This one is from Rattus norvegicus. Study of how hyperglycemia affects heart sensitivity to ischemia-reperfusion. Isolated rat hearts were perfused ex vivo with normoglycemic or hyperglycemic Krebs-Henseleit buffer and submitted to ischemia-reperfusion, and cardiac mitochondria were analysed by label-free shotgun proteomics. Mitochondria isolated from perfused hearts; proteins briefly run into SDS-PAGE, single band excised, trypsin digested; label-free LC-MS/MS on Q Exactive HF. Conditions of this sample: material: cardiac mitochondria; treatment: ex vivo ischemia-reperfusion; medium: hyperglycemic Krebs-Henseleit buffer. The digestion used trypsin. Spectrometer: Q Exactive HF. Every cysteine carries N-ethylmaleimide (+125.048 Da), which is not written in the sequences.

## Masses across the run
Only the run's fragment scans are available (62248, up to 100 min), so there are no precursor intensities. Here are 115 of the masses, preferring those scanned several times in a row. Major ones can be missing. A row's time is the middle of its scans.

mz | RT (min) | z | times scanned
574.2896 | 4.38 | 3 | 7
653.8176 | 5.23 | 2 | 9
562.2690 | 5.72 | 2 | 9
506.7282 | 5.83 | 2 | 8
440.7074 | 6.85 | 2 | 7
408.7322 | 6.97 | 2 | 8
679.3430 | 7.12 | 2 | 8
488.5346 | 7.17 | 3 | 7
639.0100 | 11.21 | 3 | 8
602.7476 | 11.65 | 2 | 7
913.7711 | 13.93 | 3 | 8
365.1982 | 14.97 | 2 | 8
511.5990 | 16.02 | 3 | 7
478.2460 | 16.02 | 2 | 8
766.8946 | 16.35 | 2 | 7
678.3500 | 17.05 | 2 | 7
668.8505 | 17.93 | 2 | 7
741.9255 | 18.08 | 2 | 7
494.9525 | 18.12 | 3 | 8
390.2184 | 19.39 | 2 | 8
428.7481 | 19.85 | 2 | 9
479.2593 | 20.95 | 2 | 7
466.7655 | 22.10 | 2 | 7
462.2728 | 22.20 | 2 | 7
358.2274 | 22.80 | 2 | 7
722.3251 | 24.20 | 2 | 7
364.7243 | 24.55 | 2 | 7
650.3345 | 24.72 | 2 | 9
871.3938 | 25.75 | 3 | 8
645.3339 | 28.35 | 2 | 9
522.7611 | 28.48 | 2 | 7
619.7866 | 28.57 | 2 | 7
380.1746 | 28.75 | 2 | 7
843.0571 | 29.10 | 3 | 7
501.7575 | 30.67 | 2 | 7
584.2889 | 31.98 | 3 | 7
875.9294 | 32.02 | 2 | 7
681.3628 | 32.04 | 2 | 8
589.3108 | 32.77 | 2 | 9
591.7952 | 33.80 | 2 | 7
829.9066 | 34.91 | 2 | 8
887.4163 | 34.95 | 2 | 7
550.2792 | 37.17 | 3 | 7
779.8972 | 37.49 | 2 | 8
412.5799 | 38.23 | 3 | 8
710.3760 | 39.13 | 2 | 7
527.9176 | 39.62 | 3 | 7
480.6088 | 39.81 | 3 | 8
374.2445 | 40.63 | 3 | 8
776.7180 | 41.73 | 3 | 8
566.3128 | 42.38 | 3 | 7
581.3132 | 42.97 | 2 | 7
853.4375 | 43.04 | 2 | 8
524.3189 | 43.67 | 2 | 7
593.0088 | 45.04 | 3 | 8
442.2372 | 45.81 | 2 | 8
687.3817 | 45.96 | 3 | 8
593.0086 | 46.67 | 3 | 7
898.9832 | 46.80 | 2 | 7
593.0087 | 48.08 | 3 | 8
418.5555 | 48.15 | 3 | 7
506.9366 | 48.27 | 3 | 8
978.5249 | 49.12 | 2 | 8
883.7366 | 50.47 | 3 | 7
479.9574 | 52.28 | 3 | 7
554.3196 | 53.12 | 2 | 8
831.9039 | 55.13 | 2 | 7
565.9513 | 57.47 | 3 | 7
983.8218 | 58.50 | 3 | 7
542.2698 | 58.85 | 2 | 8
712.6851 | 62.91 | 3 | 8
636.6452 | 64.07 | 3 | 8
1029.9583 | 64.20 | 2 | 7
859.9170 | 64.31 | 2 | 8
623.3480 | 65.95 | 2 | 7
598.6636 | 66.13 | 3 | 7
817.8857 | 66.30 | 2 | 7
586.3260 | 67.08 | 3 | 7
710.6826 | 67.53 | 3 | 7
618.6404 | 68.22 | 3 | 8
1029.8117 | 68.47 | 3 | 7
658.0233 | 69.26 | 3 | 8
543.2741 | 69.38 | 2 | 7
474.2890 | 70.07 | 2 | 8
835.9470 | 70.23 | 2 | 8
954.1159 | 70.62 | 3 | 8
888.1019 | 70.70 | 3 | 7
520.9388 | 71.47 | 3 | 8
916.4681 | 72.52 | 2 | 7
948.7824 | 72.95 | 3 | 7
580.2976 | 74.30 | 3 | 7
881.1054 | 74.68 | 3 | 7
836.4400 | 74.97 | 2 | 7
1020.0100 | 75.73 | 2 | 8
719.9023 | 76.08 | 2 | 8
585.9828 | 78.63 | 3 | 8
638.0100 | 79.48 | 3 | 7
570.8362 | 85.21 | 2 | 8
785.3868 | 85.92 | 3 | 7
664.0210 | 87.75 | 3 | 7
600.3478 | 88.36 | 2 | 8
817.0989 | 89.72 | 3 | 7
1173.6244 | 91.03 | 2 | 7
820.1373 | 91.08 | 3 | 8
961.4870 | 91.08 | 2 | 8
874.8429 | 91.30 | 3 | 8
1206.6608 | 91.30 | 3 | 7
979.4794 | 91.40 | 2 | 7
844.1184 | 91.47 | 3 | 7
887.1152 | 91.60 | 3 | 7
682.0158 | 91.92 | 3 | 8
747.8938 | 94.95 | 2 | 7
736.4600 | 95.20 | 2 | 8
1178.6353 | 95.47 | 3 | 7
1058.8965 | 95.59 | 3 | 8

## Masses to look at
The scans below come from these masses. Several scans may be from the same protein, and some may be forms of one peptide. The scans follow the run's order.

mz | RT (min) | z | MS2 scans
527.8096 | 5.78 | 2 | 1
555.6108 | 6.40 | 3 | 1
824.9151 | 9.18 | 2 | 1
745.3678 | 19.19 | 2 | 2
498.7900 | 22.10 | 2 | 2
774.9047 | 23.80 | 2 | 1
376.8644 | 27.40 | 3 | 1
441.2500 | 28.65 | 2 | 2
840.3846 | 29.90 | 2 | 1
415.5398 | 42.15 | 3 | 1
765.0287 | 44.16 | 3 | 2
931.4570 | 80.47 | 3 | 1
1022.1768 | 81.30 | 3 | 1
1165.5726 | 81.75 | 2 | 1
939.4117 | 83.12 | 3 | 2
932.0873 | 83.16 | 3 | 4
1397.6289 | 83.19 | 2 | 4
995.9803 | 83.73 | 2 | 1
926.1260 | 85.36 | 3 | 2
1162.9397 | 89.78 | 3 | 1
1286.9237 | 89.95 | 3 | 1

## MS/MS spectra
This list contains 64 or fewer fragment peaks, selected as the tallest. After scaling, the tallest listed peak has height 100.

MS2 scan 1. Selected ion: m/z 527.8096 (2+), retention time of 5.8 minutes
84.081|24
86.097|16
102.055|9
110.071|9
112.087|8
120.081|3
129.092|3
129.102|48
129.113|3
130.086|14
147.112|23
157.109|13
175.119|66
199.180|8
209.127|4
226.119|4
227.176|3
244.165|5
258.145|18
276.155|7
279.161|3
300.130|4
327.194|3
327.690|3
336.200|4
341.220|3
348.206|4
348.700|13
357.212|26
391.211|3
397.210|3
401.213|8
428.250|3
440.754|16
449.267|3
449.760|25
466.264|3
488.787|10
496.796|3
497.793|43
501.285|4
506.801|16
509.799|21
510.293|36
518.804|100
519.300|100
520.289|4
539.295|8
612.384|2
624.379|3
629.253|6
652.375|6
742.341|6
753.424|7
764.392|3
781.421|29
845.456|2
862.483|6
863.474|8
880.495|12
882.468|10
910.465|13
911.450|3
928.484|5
Peptide call: not identified

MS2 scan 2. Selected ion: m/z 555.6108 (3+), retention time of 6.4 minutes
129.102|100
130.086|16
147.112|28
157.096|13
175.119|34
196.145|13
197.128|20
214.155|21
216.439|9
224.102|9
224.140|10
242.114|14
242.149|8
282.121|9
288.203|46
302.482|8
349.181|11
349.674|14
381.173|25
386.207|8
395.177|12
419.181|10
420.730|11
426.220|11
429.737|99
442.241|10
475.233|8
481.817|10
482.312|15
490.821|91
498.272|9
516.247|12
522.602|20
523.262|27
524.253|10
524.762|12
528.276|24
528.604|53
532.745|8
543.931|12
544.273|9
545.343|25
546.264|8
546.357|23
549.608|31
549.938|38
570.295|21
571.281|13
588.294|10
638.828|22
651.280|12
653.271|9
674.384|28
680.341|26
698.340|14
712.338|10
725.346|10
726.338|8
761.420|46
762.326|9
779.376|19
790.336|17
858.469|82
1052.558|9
Peptide call: QLM[Oxidation]HSGHPSEKEIR (confidence 99%)
Source protein: Spectrin beta chain (Sptbn1, A6JQC5)
Fragment ions: 175.119 is y(1) | 214.155 is a(2) | 224.140 is b(2)-H2O | 242.149 is b(2) | 282.121 is int HSG | 288.203 is y(2) | 395.177 is b(7)-H2O++ | 419.181 is int HSGH | 420.730 is y(7)-H2O++ | 426.220 is y(11)+++ | 429.737 is y(7)++ | 475.233 is y(12)+++ | 498.272 is y(8)++ | 545.343 is y(4) | 549.608 is precursor-H2O+++ | 549.938 is precursor-NH3+++ | 570.295 is y(10)++ | 638.828 is y(11)++ | 653.271 is b(6)-NH3 | 674.384 is y(5) | 680.341 is y(12)-CH4SO++ | 712.338 is y(12)++ | 761.420 is y(6) | 790.336 is b(7)-NH3 | 858.469 is y(7) | 1052.558 is y(9)

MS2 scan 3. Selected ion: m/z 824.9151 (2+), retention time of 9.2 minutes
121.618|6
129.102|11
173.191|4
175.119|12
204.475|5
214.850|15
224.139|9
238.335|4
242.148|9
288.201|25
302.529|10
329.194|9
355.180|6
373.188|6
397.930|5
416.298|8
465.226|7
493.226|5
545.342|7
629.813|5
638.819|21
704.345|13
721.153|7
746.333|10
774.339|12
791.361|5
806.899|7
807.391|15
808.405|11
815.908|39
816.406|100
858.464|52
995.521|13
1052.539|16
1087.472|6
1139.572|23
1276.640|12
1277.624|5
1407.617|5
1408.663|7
Against scan 2, the neutral mass is about 15.99 Da lighter. Recurring here: scan 2's b(2), y(1), y(2), y(4), y(7), y(9) and y(11)++. Moved by the same mass, divided by the ion's charge: that scan's y(12)++ to 704.345.
Peptide call: QLMHSGHPSEKEIR (confidence 99%)
Source protein: Spectrin beta chain (Sptbn1, A6JQC5)
Fragment ions: 175.119 is y(1) | 224.139 is b(2)-H2O | 242.148 is b(2) | 288.201 is y(2) | 355.180 is b(3)-H2O | 373.188 is b(3) | 493.226 is b(4)-NH3 | 545.342 is y(4) | 629.813 is y(11)-H2O++ | 638.819 is y(11)++ | 704.345 is y(12)++ | 774.339 is b(7)-NH3 | 791.361 is b(7) | 815.908 is precursor-H2O++ | 816.406 is precursor-NH3++ | 858.464 is y(7) | 995.521 is y(8) | 1052.539 is y(9) | 1087.472 is b(10)-NH3 | 1139.572 is y(10) | 1276.640 is y(11)

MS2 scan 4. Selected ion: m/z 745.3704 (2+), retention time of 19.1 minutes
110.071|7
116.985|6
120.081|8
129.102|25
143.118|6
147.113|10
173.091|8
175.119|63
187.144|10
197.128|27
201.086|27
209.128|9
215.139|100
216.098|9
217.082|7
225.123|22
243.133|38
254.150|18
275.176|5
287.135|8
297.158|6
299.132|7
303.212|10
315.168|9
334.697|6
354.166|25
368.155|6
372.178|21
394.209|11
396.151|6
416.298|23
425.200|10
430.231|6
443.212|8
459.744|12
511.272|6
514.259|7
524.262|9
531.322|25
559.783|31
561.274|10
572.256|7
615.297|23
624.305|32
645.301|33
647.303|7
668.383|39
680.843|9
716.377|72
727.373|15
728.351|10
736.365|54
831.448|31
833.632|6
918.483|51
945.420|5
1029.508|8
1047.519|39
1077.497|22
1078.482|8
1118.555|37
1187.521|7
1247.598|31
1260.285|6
Peptide call: ELEAESYHDIKR (confidence 99%)
Source protein: Spectrin beta chain (Sptbn1, A6JQC5)
Fragment ions: 110.071 is immonium H | 173.091 is int EA-CO | 175.119 is y(1) | 201.086 is int EA | 215.139 is a(2) | 217.082 is int ES | 225.123 is b(2)-H2O | 243.133 is b(2) | 303.212 is y(2) | 354.166 is b(3)-H2O | 372.178 is b(3) | 416.298 is y(3) | 425.200 is b(4)-H2O | 443.212 is b(4) | 459.744 is y(7)++ | 524.262 is y(8)++ | 531.322 is y(4) | 559.783 is y(9)++ | 572.256 is b(5) | 615.297 is y(10)-H2O++ | 624.305 is y(10)++ | 668.383 is y(5) | 680.843 is y(11)++ | 736.365 is precursor-H2O++ | 831.448 is y(6) | 918.483 is y(7) | 1029.508 is y(8)-H2O | 1047.519 is y(8) | 1118.555 is y(9) | 1187.521 is b(10) | 1247.598 is y(10)

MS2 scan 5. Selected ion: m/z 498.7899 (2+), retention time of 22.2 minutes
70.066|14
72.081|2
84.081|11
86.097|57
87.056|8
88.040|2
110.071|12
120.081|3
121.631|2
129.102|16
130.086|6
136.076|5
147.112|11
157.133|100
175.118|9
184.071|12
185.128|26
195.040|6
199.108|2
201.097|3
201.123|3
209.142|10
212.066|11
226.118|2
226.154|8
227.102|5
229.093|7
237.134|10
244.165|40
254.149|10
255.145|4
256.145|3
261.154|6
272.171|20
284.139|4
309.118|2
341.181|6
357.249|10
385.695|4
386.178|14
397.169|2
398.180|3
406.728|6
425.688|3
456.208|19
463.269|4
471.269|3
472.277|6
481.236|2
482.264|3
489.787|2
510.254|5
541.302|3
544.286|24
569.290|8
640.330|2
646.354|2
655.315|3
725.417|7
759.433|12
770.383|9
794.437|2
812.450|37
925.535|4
Peptide call: KPPESTLPK (confidence 25%)
Source protein: Transmembrane protein 131-like (Tmem131l, D3ZRG1), if the peptide is right
Fragment ions: 70.066 is immonium P | 84.081 is immonium K-NH3 | 86.097 is immonium L/I | 129.102 is y(1)-H2O | 130.086 is y(1)-NH3 | 147.112 is y(1) | 226.154 is b(2) | 244.165 is y(2) | 357.249 is y(3) | 489.787 is precursor-H2O++ | 640.330 is b(6)

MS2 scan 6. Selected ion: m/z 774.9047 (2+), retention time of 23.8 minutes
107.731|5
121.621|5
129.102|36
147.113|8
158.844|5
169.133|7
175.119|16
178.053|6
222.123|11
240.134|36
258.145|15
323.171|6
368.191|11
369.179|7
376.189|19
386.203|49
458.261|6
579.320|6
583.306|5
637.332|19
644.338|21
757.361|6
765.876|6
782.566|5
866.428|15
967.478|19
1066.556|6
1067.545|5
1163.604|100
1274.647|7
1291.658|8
Peptide call: EKQPVTGTEGALYR (confidence 99%)
Source protein: LIM and cysteine-rich domains protein 1 (Lmcd1, Q6AYF2)
Fragment ions: 175.119 is y(1) | 240.134 is b(2)-H2O | 258.145 is b(2) | 368.191 is b(3)-H2O | 369.179 is b(3)-NH3 | 386.203 is b(3) | 579.320 is y(5) | 637.332 is y(12)-H2O++ | 866.428 is y(8) | 967.478 is y(9) | 1066.556 is y(10) | 1163.604 is y(11) | 1274.647 is y(12)-NH3 | 1291.658 is y(12)

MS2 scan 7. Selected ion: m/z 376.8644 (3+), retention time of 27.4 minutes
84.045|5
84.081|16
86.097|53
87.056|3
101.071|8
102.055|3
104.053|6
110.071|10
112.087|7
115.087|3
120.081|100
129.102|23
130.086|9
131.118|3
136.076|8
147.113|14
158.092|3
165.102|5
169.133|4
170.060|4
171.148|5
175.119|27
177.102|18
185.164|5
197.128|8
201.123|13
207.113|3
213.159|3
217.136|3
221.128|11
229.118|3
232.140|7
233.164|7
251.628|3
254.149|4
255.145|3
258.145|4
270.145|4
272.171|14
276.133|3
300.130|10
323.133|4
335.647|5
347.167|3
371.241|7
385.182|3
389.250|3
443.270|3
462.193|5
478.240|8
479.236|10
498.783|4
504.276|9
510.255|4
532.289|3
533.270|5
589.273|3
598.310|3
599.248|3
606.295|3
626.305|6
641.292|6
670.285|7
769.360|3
Peptide call: FLVVAHDDGR (confidence 99%)
Source protein: Fascin (Fscn1, P85845)
Fragment ions: 86.097 is immonium L/I | 110.071 is immonium H | 112.087 is immonium R-NH3 | 120.081 is immonium F | 158.092 is y(1)-NH3 | 175.119 is y(1) | 185.164 is int LV-CO | 213.159 is int LV | 232.140 is y(2) | 233.164 is a(2) | 300.130 is y(5)++ | 335.647 is y(6)++ | 347.167 is y(3) | 385.182 is y(7)++ | 462.193 is y(4) | 599.248 is y(5) | 670.285 is y(6) | 769.360 is y(7)

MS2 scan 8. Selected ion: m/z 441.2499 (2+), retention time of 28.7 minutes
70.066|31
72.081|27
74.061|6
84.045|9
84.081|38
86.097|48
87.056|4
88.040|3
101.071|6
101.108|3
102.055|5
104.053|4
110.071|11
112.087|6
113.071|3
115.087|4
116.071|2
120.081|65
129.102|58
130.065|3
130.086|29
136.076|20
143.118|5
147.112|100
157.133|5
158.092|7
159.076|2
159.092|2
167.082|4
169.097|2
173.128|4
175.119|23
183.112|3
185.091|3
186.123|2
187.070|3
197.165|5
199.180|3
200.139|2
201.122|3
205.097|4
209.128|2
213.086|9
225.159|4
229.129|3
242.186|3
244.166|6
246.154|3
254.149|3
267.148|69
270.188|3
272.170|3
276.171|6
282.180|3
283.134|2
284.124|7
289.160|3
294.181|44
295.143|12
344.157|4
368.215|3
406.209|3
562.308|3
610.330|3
Peptide call: no reliable match

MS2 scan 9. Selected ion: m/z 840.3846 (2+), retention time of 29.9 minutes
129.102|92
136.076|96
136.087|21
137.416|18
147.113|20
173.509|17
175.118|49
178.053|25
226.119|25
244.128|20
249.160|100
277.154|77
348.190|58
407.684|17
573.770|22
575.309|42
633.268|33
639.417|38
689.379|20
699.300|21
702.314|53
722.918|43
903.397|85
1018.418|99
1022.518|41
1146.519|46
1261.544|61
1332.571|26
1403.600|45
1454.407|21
Peptide call: YLAADKDGNVTCER (confidence 99%)
Source protein: Fascin (Fscn1, P85845)
Fragment ions: 136.076 is immonium Y | 175.118 is y(1) | 244.128 is int DK | 249.160 is a(2) | 277.154 is b(2) | 348.190 is b(3) | 573.770 is y(9)++ | 633.268 is y(4) | 702.314 is y(12)++ | 903.397 is y(7) | 1018.418 is y(8) | 1146.519 is y(9) | 1261.544 is y(10) | 1332.571 is y(11) | 1403.600 is y(12)

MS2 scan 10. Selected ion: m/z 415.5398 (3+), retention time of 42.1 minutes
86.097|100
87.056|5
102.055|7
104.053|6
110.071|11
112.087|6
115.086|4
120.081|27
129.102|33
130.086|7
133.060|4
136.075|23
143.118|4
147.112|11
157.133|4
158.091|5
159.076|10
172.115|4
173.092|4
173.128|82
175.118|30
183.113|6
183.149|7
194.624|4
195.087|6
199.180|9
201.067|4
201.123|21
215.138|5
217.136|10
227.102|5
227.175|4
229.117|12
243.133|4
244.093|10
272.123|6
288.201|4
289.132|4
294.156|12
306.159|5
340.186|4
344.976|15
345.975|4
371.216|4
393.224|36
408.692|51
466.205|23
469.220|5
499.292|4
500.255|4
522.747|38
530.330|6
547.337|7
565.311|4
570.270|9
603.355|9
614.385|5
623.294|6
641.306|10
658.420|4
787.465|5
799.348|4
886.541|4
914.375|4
Peptide call: SLLDACEGRR (confidence 99%)
Source protein: Spectrin beta chain (Sptbn1, A6JQC5)
Fragment ions: 86.097 is immonium L/I | 102.055 is immonium E | 112.087 is immonium R-NH3 | 158.091 is y(1)-NH3 | 173.128 is a(2) | 175.118 is y(1) | 183.113 is b(2)-H2O | 194.624 is y(3)++ | 199.180 is int LL-CO | 201.123 is b(2) | 227.175 is int LL | 229.117 is int LD | 371.216 is y(3)-NH3 | 408.692 is y(6)++ | 466.205 is y(7)++ | 500.255 is y(4)-NH3 | 522.747 is y(8)++ | 799.348 is y(6)-NH3

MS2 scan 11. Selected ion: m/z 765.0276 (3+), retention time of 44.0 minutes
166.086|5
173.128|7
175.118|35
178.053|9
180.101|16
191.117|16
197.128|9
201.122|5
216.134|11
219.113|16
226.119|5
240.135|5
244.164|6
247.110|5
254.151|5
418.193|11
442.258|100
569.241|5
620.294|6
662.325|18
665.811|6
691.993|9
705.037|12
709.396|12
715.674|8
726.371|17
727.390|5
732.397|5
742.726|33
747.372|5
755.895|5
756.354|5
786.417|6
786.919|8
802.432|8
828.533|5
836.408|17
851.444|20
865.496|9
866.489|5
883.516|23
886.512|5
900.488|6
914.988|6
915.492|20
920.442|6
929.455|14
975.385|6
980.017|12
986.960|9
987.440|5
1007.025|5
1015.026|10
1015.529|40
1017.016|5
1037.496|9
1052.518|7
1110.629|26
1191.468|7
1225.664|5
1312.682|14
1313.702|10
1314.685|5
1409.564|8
Peptide call: FATDGEGYKPCDPQVIRDR picked at isotope +1 (confidence 90%)
Source protein: Spectrin beta chain (Sptbn1, A6JQC5)
Fragment ions: 175.118 is y(1) | 191.117 is a(2) | 219.113 is b(2) | 226.119 is int PQ | 442.258 is y(7)++ | 569.241 is int KPCD | 662.325 is y(10)++ | 691.993 is y(17)+++ | 709.396 is int PQVIRD | 715.674 is y(18)+++ | 726.371 is y(11)++ | 836.408 is y(13)++ | 865.496 is y(7)-H2O | 866.489 is y(7)-NH3 | 883.516 is y(7) | 920.442 is y(15)-H2O++ | 929.455 is y(15)++ | 986.960 is y(16)++ | 1037.496 is y(17)++ | 1409.564 is b(12)

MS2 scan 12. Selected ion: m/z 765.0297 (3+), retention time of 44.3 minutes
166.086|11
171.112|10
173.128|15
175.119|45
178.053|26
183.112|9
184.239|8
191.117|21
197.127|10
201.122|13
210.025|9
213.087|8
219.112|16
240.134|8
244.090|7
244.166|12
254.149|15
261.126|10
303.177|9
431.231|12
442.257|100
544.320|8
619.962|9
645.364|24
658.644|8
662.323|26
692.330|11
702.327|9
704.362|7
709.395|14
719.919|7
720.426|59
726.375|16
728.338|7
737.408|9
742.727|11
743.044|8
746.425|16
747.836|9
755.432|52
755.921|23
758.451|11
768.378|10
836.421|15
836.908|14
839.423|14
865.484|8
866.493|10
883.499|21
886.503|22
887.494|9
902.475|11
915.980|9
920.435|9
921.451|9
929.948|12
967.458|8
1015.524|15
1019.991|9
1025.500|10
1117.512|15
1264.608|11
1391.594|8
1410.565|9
Peptide call: FATDGEGYKPCDPQVIRDR picked at isotope +1 (confidence 90%)
Source protein: Spectrin beta chain (Sptbn1, A6JQC5)
Fragment ions: 175.119 is y(1) | 191.117 is a(2) | 219.112 is b(2) | 244.090 is int GEG | 442.257 is y(7)++ | 662.323 is y(10)++ | 709.395 is int PQVIRD | 726.375 is y(11)++ | 836.421 is y(13)++ | 865.484 is y(7)-H2O | 866.493 is y(7)-NH3 | 883.499 is y(7) | 920.435 is y(15)-H2O++

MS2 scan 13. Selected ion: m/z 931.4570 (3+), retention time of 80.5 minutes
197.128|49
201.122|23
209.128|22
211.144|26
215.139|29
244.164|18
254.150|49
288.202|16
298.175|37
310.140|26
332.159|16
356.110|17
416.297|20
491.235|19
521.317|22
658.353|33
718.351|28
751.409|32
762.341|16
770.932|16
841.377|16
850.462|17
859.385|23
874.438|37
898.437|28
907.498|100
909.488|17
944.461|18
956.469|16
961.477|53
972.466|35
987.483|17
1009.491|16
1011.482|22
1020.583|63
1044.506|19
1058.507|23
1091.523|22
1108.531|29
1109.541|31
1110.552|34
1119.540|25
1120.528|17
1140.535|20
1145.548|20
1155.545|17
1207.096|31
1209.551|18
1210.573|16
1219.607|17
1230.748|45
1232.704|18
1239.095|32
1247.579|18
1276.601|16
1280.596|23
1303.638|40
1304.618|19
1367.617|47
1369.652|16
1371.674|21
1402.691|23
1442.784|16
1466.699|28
Peptide call: LTTPTYGDLNHLVSATM[Oxidation]SGVTTCLR (confidence 99%)
Source protein: Tubulin beta-5 chain (Tubb5, P69897) (or a close relative)
Fragment ions: 197.128 is b(2)-H2O | 215.139 is b(2) | 288.202 is y(2) | 298.175 is b(3)-H2O | 718.351 is y(5) | 874.438 is y(7) | 944.461 is b(9)-H2O | 961.477 is y(8) | 1044.506 is y(9)-CH4SO | 1058.507 is y(19)++ | 1108.531 is y(9) | 1109.541 is y(9) iso1 | 1110.552 is y(9) iso2 | 1207.096 is y(22)-CH4SO++ | 1209.551 is y(10) | 1239.095 is y(22)++ | 1280.596 is y(11) | 1367.617 is y(12) | 1402.691 is y(13)-CH4SO | 1466.699 is y(13)

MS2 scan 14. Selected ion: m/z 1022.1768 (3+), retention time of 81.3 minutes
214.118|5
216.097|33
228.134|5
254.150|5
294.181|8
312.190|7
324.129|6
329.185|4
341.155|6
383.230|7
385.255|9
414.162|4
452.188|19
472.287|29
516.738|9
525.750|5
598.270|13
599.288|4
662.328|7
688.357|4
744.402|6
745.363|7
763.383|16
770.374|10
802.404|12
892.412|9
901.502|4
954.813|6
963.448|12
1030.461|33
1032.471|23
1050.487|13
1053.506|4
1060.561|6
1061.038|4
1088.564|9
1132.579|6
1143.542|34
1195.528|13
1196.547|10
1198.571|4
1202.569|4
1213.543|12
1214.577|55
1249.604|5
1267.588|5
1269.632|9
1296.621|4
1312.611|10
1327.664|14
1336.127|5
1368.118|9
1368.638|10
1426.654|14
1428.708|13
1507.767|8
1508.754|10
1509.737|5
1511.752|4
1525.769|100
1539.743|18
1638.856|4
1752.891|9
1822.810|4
Peptide call: ADHQPLTEASYVNLPTIALCNTDSPLR (confidence 99%)
Source protein: Small ribosomal subunit protein uS2 (Rpsa, P38983)
Fragment ions: 214.118 is int VN | 216.097 is int NT | 228.134 is y(4)-NH3++ | 294.181 is int PLT-H2O | 312.190 is int PLT | 324.129 is b(3) | 383.230 is int PTIA | 385.255 is y(3) | 452.188 is b(4) | 472.287 is y(4) | 516.738 is b(10)-H2O++ | 525.750 is b(10)++ | 598.270 is b(11)-H2O++ | 599.288 is y(10)-NH3++ | 662.328 is b(6) | 688.357 is y(6) | 745.363 is b(7)-H2O | 763.383 is b(7) | 770.374 is b(14)++ | 802.404 is y(7) | 892.412 is b(8) | 963.448 is b(9) | 1030.461 is y(8) | 1032.471 is b(10)-H2O | 1050.487 is b(10) | 1143.542 is y(9) | 1195.528 is b(11)-H2O | 1213.543 is b(11) | 1214.577 is y(10) | 1312.611 is b(12) | 1327.664 is y(11) | 1426.654 is b(13) | 1428.708 is y(12) | 1507.767 is y(13)-H2O | 1508.754 is y(13)-NH3 | 1511.752 is a(14) | 1525.769 is y(13) | 1539.743 is b(14) | 1638.856 is y(14) | 1752.891 is y(15)

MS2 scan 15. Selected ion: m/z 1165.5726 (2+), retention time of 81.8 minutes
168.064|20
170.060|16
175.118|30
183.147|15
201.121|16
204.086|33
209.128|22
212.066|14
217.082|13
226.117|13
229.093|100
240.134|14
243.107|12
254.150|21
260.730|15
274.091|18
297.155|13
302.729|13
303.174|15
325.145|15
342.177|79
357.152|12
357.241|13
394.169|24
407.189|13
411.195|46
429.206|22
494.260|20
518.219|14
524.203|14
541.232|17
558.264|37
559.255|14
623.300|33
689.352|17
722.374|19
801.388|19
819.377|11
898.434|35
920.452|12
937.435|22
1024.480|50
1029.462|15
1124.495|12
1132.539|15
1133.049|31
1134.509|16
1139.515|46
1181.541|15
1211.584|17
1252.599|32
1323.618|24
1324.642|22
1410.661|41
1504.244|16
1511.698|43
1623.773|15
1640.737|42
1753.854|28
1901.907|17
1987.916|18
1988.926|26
Peptide call: unassigned

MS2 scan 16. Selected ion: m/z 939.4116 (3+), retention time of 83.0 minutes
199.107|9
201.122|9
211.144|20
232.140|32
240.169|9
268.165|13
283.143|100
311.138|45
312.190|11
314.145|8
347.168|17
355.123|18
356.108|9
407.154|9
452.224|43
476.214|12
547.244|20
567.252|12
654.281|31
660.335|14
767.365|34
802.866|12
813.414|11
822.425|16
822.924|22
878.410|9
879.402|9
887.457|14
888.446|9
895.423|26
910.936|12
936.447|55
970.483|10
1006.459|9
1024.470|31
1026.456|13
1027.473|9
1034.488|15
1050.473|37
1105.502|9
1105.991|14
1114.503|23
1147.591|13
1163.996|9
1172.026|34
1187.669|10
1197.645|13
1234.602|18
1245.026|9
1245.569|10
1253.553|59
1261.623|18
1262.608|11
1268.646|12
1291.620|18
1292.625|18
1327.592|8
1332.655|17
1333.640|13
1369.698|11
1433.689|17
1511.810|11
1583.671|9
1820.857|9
Peptide call: not identified

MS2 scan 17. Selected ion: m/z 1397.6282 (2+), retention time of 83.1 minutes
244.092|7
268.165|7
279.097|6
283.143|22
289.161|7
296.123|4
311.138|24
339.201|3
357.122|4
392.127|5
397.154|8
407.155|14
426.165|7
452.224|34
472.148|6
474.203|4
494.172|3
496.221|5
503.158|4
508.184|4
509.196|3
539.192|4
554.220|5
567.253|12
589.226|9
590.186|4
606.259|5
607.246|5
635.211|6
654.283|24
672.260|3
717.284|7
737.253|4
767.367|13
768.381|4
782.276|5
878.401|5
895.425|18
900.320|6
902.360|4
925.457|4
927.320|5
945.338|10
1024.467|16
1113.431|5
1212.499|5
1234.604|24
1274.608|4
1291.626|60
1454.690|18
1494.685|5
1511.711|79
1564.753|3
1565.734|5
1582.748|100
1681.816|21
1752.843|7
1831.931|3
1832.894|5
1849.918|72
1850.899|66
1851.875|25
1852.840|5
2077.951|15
Peptide call: YFYDQCPAVAGYGPIEQLSDYNR (confidence 99%)
Source protein: Cytochrome b-c1 complex subunit 1, mitochondrial (Uqcrc1, Q68FY0)
Fragment ions: 244.092 is int DQ | 268.165 is int PAV | 279.097 is int YD | 283.143 is a(2) | 289.161 is y(2) | 311.138 is b(2) | 339.201 is int PAVA | 357.122 is int QC | 397.154 is int CPA | 407.155 is int YDQ | 426.165 is int FYD | 452.224 is y(3) | 472.148 is int DQC | 474.203 is b(3) | 496.221 is int CPAV | 554.220 is int FYDQ | 567.253 is y(4) | 589.226 is b(4) | 635.211 is int YDQC | 654.283 is y(5) | 717.284 is b(5) | 767.367 is y(6) | 878.401 is y(7)-NH3 | 895.425 is y(7) | 925.457 is y(17)++ | 945.338 is b(6) | 1024.467 is y(8) | 1113.431 is b(8) | 1212.499 is b(9) | 1234.604 is y(10) | 1274.608 is y(11)-NH3 | 1291.626 is y(11) | 1454.690 is y(12) | 1494.685 is y(13)-NH3 | 1511.711 is y(13) | 1565.734 is y(14)-NH3 | 1582.748 is y(14) | 1681.816 is y(15) | 1752.843 is y(16) | 1832.894 is y(17)-NH3 | 1849.918 is y(17) | 2077.951 is y(18)

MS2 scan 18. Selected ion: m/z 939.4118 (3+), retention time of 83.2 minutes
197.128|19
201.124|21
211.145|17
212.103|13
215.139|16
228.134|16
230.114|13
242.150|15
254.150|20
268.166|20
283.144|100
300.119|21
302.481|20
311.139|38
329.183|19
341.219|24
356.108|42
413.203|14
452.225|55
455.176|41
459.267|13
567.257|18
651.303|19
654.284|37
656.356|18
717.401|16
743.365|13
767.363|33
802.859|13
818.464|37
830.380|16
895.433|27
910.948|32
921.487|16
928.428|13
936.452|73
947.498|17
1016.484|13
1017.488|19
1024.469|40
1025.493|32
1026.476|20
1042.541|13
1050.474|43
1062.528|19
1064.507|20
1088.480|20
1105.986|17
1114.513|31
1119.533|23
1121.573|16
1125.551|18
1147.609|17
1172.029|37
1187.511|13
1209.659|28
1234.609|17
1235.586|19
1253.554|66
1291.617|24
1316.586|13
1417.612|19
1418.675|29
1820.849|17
Peptide call: no reliable match

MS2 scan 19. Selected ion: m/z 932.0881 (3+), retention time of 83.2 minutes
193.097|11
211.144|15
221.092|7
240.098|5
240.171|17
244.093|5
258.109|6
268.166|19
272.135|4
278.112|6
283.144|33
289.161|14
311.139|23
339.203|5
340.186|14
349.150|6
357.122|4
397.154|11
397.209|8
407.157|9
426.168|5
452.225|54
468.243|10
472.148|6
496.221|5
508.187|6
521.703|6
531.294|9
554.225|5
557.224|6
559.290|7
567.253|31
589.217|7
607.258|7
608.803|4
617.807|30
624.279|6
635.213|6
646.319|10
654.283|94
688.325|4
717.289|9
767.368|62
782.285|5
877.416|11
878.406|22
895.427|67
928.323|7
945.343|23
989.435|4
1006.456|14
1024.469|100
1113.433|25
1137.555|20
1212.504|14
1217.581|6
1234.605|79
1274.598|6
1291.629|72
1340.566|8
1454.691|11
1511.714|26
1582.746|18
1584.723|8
Same neutral mass as scan 17, at another charge and at about the same time. Shared peaks include scan 17's y(6), y(7), y(8), y(10), y(11), y(12), y(13) and y(14).
Peptide call: YFYDQCPAVAGYGPIEQLSDYNR (confidence 99%)
Source protein: Cytochrome b-c1 complex subunit 1, mitochondrial (Uqcrc1, Q68FY0)
Fragment ions: 193.097 is int GY-CO | 211.144 is int PI | 221.092 is int GY | 240.098 is int EQ-H2O | 244.093 is int DQ | 258.109 is int EQ | 268.166 is int PAV | 272.135 is y(2)-NH3 | 278.112 is int YN | 283.144 is a(2) | 289.161 is y(2) | 311.139 is b(2) | 339.203 is int PAVA | 340.186 is int PIE | 349.150 is int AGYG | 357.122 is int QC | 397.154 is int CPA | 397.209 is int GPIE | 407.157 is int YDQ | 426.168 is int FYD | 452.225 is y(3) | 468.243 is int PIEQ | 472.148 is int DQC | 496.221 is int CPAV | 554.225 is int FYDQ | 559.290 is int PAVAGY | 567.253 is y(4) | 608.803 is y(10)-H2O++ | 617.807 is y(10)++ | 635.213 is int YDQC | 646.319 is y(11)++ | 654.283 is y(5) | 717.289 is b(5) | 767.368 is y(6) | 877.416 is y(7)-H2O | 878.406 is y(7)-NH3 | 895.427 is y(7) | 928.323 is b(6)-NH3 | 945.343 is b(6) | 1006.456 is y(8)-H2O | 1024.469 is y(8) | 1113.433 is b(8) | 1137.555 is y(9) | 1212.504 is b(9) | 1217.581 is y(10)-NH3 | 1234.605 is y(10) | 1274.598 is y(11)-NH3 | 1291.629 is y(11) | 1340.566 is b(11) | 1454.691 is y(12) | 1511.714 is y(13) | 1582.746 is y(14)

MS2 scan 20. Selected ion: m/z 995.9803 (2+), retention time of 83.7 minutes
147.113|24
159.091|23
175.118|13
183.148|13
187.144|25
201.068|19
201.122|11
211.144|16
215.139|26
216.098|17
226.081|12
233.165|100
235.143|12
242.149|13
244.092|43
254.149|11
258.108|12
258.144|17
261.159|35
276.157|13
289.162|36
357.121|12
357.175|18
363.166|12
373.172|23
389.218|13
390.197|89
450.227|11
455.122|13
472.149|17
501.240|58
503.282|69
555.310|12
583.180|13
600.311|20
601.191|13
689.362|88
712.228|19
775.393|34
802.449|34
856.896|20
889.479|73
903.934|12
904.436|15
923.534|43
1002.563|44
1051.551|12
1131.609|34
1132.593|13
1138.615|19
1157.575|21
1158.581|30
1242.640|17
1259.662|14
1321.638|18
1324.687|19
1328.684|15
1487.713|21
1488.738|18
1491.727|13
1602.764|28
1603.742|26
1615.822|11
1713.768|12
Peptide call: FLQDCQELSLWINEK (confidence 99%)
Source protein: Spectrin beta chain (Sptbn1, A6JQC5)
Fragment ions: 147.113 is y(1) | 159.091 is immonium W | 201.122 is int LS | 216.098 is int QD-CO | 233.165 is a(2) | 242.149 is int LQ | 244.092 is int QD | 258.108 is int QE | 258.144 is y(2)-H2O | 261.159 is b(2) | 276.157 is y(2) | 357.121 is int CQ | 357.175 is int LQD | 373.172 is y(3)-NH3 | 389.218 is b(3) | 390.197 is y(3) | 472.149 is int QDC | 503.282 is y(4) | 601.191 is int DCQE | 689.362 is y(5) | 802.449 is y(6) | 856.896 is y(13)-H2O++ | 889.479 is y(7) | 1002.563 is y(8) | 1131.609 is y(9) | 1242.640 is y(10)-NH3 | 1259.662 is y(10) | 1487.713 is y(11) | 1602.764 is y(12) | 1713.768 is y(13)-NH3

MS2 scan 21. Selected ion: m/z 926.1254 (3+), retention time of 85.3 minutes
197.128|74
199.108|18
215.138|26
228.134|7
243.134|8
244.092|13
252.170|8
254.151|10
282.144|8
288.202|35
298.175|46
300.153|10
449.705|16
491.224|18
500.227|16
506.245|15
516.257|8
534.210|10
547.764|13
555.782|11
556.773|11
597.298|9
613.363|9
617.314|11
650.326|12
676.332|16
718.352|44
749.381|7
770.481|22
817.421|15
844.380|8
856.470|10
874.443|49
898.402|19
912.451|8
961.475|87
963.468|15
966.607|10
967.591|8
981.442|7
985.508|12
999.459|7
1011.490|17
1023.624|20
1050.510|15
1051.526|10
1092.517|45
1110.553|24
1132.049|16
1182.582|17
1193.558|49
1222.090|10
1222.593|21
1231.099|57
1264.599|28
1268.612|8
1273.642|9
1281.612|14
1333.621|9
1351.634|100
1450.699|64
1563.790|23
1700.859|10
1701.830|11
Relative to scan 13, the neutral mass is about 15.99 Da lighter. Shared peaks include scan 13's b(2), y(2), y(5), y(7) and y(8). Shifted by that mass: that scan's y(9) to 1092.517, y(10) to 1193.558, y(11) to 1264.599, y(12) to 1351.634, y(13) to 1450.699.
Peptide call: LTTPTYGDLNHLVSATMSGVTTCLR (confidence 99%)
Source protein: Tubulin beta-5 chain (Tubb5, P69897) (or a close relative)
Fragment ions: 197.128 is b(2)-H2O | 199.108 is int TP | 215.138 is b(2) | 228.134 is int LN | 288.202 is y(2) | 298.175 is b(3)-H2O | 300.153 is y(4)-H2O++ | 516.257 is y(3) | 617.314 is y(4) | 718.352 is y(5) | 817.421 is y(6) | 874.443 is y(7) | 961.475 is y(8) | 1050.510 is y(19)++ | 1092.517 is y(9) | 1132.049 is y(20)++ | 1182.582 is y(21)++ | 1193.558 is y(10) | 1222.090 is y(22)-H2O++ | 1222.593 is y(22)-NH3++ | 1231.099 is y(22)++ | 1264.599 is y(11) | 1281.612 is y(23)++ | 1333.621 is y(12)-H2O | 1351.634 is y(12) | 1450.699 is y(13) | 1563.790 is y(14) | 1700.859 is y(15)

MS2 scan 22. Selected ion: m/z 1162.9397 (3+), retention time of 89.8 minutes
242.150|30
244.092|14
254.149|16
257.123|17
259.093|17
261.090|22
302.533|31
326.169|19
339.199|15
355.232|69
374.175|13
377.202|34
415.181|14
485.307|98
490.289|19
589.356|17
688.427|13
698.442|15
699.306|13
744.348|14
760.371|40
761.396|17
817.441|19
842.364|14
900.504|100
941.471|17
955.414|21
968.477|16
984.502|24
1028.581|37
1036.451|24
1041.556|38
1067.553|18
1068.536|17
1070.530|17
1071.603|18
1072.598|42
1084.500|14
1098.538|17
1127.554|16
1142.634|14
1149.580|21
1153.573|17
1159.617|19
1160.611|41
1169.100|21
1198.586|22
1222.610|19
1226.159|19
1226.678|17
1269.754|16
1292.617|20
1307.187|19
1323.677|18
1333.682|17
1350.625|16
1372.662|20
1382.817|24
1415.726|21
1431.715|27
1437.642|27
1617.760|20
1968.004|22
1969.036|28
Peptide call: ILQMEEEYIQQLCEDIIQLKPDVVITEK picked at isotope +1 (confidence 98%)
Source protein: T-complex protein 1 subunit gamma (Cct3, Q6P502)
Fragment ions: 355.232 is b(3) | 377.202 is y(3) | 490.289 is y(4) | 589.356 is y(5) | 688.427 is y(6) | 744.348 is b(6) | 900.504 is y(8) | 984.502 is y(16)++ | 1028.581 is y(9) | 1036.451 is b(8) | 1160.611 is y(19)-NH3++ | 1169.100 is y(19)++ | 1269.754 is y(11) | 1307.187 is y(21)++ | 1333.682 is b(21)-NH3++ | 1382.817 is y(12) | 1968.004 is y(16)

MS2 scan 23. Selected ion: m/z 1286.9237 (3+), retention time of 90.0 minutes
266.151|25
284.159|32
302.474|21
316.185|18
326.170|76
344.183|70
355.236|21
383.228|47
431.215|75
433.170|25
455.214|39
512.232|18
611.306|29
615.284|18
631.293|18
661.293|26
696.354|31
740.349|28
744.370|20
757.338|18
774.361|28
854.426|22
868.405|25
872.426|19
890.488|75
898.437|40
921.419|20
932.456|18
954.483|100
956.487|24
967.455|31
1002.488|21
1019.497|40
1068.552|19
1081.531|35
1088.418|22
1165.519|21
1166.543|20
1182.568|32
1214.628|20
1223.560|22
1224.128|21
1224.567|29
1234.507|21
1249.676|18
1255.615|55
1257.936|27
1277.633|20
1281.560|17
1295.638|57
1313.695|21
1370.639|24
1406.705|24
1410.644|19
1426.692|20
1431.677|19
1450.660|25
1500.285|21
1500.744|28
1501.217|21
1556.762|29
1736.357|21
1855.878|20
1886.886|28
Peptide call: SGIQNMLQFYIPEVEGVEQVMDDEESDEKEANSP picked at isotope +2 (confidence 55%)
Source protein: NFU1 iron-sulfur cluster scaffold homolog, mitochondrial (Nfu1, D3ZA85), if the peptide is right
Fragment ions: 631.293 is b(6) | 744.370 is b(7) | 757.338 is y(7)-NH3 | 774.361 is y(7) | 854.426 is b(8)-H2O | 872.426 is b(8) | 1002.488 is b(9)-NH3 | 1019.497 is b(9) | 1088.418 is y(10)-NH3 | 1165.519 is b(10)-NH3 | 1182.568 is b(10) | 1234.507 is y(11) | 1277.633 is b(11)-H2O | 1281.560 is y(23)++ | 1295.638 is b(11)

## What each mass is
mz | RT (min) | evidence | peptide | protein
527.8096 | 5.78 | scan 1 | unlabelled | -
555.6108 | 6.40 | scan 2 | QLM[Oxidation]HSGHPSEKEIR | Sptbn1
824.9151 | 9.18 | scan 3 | QLMHSGHPSEKEIR | Sptbn1
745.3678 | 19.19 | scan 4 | ELEAESYHDIKR | Sptbn1
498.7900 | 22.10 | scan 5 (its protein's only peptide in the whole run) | KPPESTLPK (only a guess) | Tmem131l, if the peptide is right (rests on one peptide)
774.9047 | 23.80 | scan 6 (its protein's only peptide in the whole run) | EKQPVTGTEGALYR | Lmcd1 (rests on one peptide)
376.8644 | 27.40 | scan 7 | FLVVAHDDGR | Fscn1
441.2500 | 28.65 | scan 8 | unlabelled | -
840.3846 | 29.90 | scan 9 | YLAADKDGNVTCER | Fscn1
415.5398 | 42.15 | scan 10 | SLLDACEGRR | Sptbn1
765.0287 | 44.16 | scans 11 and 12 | FATDGEGYKPCDPQVIRDR picked at isotope +1 | Sptbn1
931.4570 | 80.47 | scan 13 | LTTPTYGDLNHLVSATM[Oxidation]SGVTTCLR | Tubb5 (or a close relative)
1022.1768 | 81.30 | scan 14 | ADHQPLTEASYVNLPTIALCNTDSPLR | Rpsa
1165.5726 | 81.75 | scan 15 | unlabelled | -
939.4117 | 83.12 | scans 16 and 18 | unlabelled | -
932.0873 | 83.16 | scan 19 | YFYDQCPAVAGYGPIEQLSDYNR | Uqcrc1
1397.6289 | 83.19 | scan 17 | YFYDQCPAVAGYGPIEQLSDYNR | Uqcrc1
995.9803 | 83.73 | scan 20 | FLQDCQELSLWINEK | Sptbn1
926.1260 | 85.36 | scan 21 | LTTPTYGDLNHLVSATMSGVTTCLR | Tubb5 (or a close relative)
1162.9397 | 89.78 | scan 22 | ILQMEEEYIQQLCEDIIQLKPDVVITEK picked at isotope +1 | Cct3
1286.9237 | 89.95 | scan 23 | SGIQNMLQFYIPEVEGVEQVMDDEESDEKEANSP picked at isotope +2 (uncertain) | Nfu1, if the peptide is right

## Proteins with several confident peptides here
- Scans 2, 3, 4, 10, 11, 12 and 20: 5 peptides of Spectrin beta chain (Sptbn1, A6JQC5). These scans cover residues 487-498, 594-612, 914-927, 1280-1294 and 1895-1904 of its 2363 residues.
- Scans 7 and 9: 2 peptides of Fascin (Fscn1, P85845). These scans cover residues 69-82 and 91-100 of its 493 residues.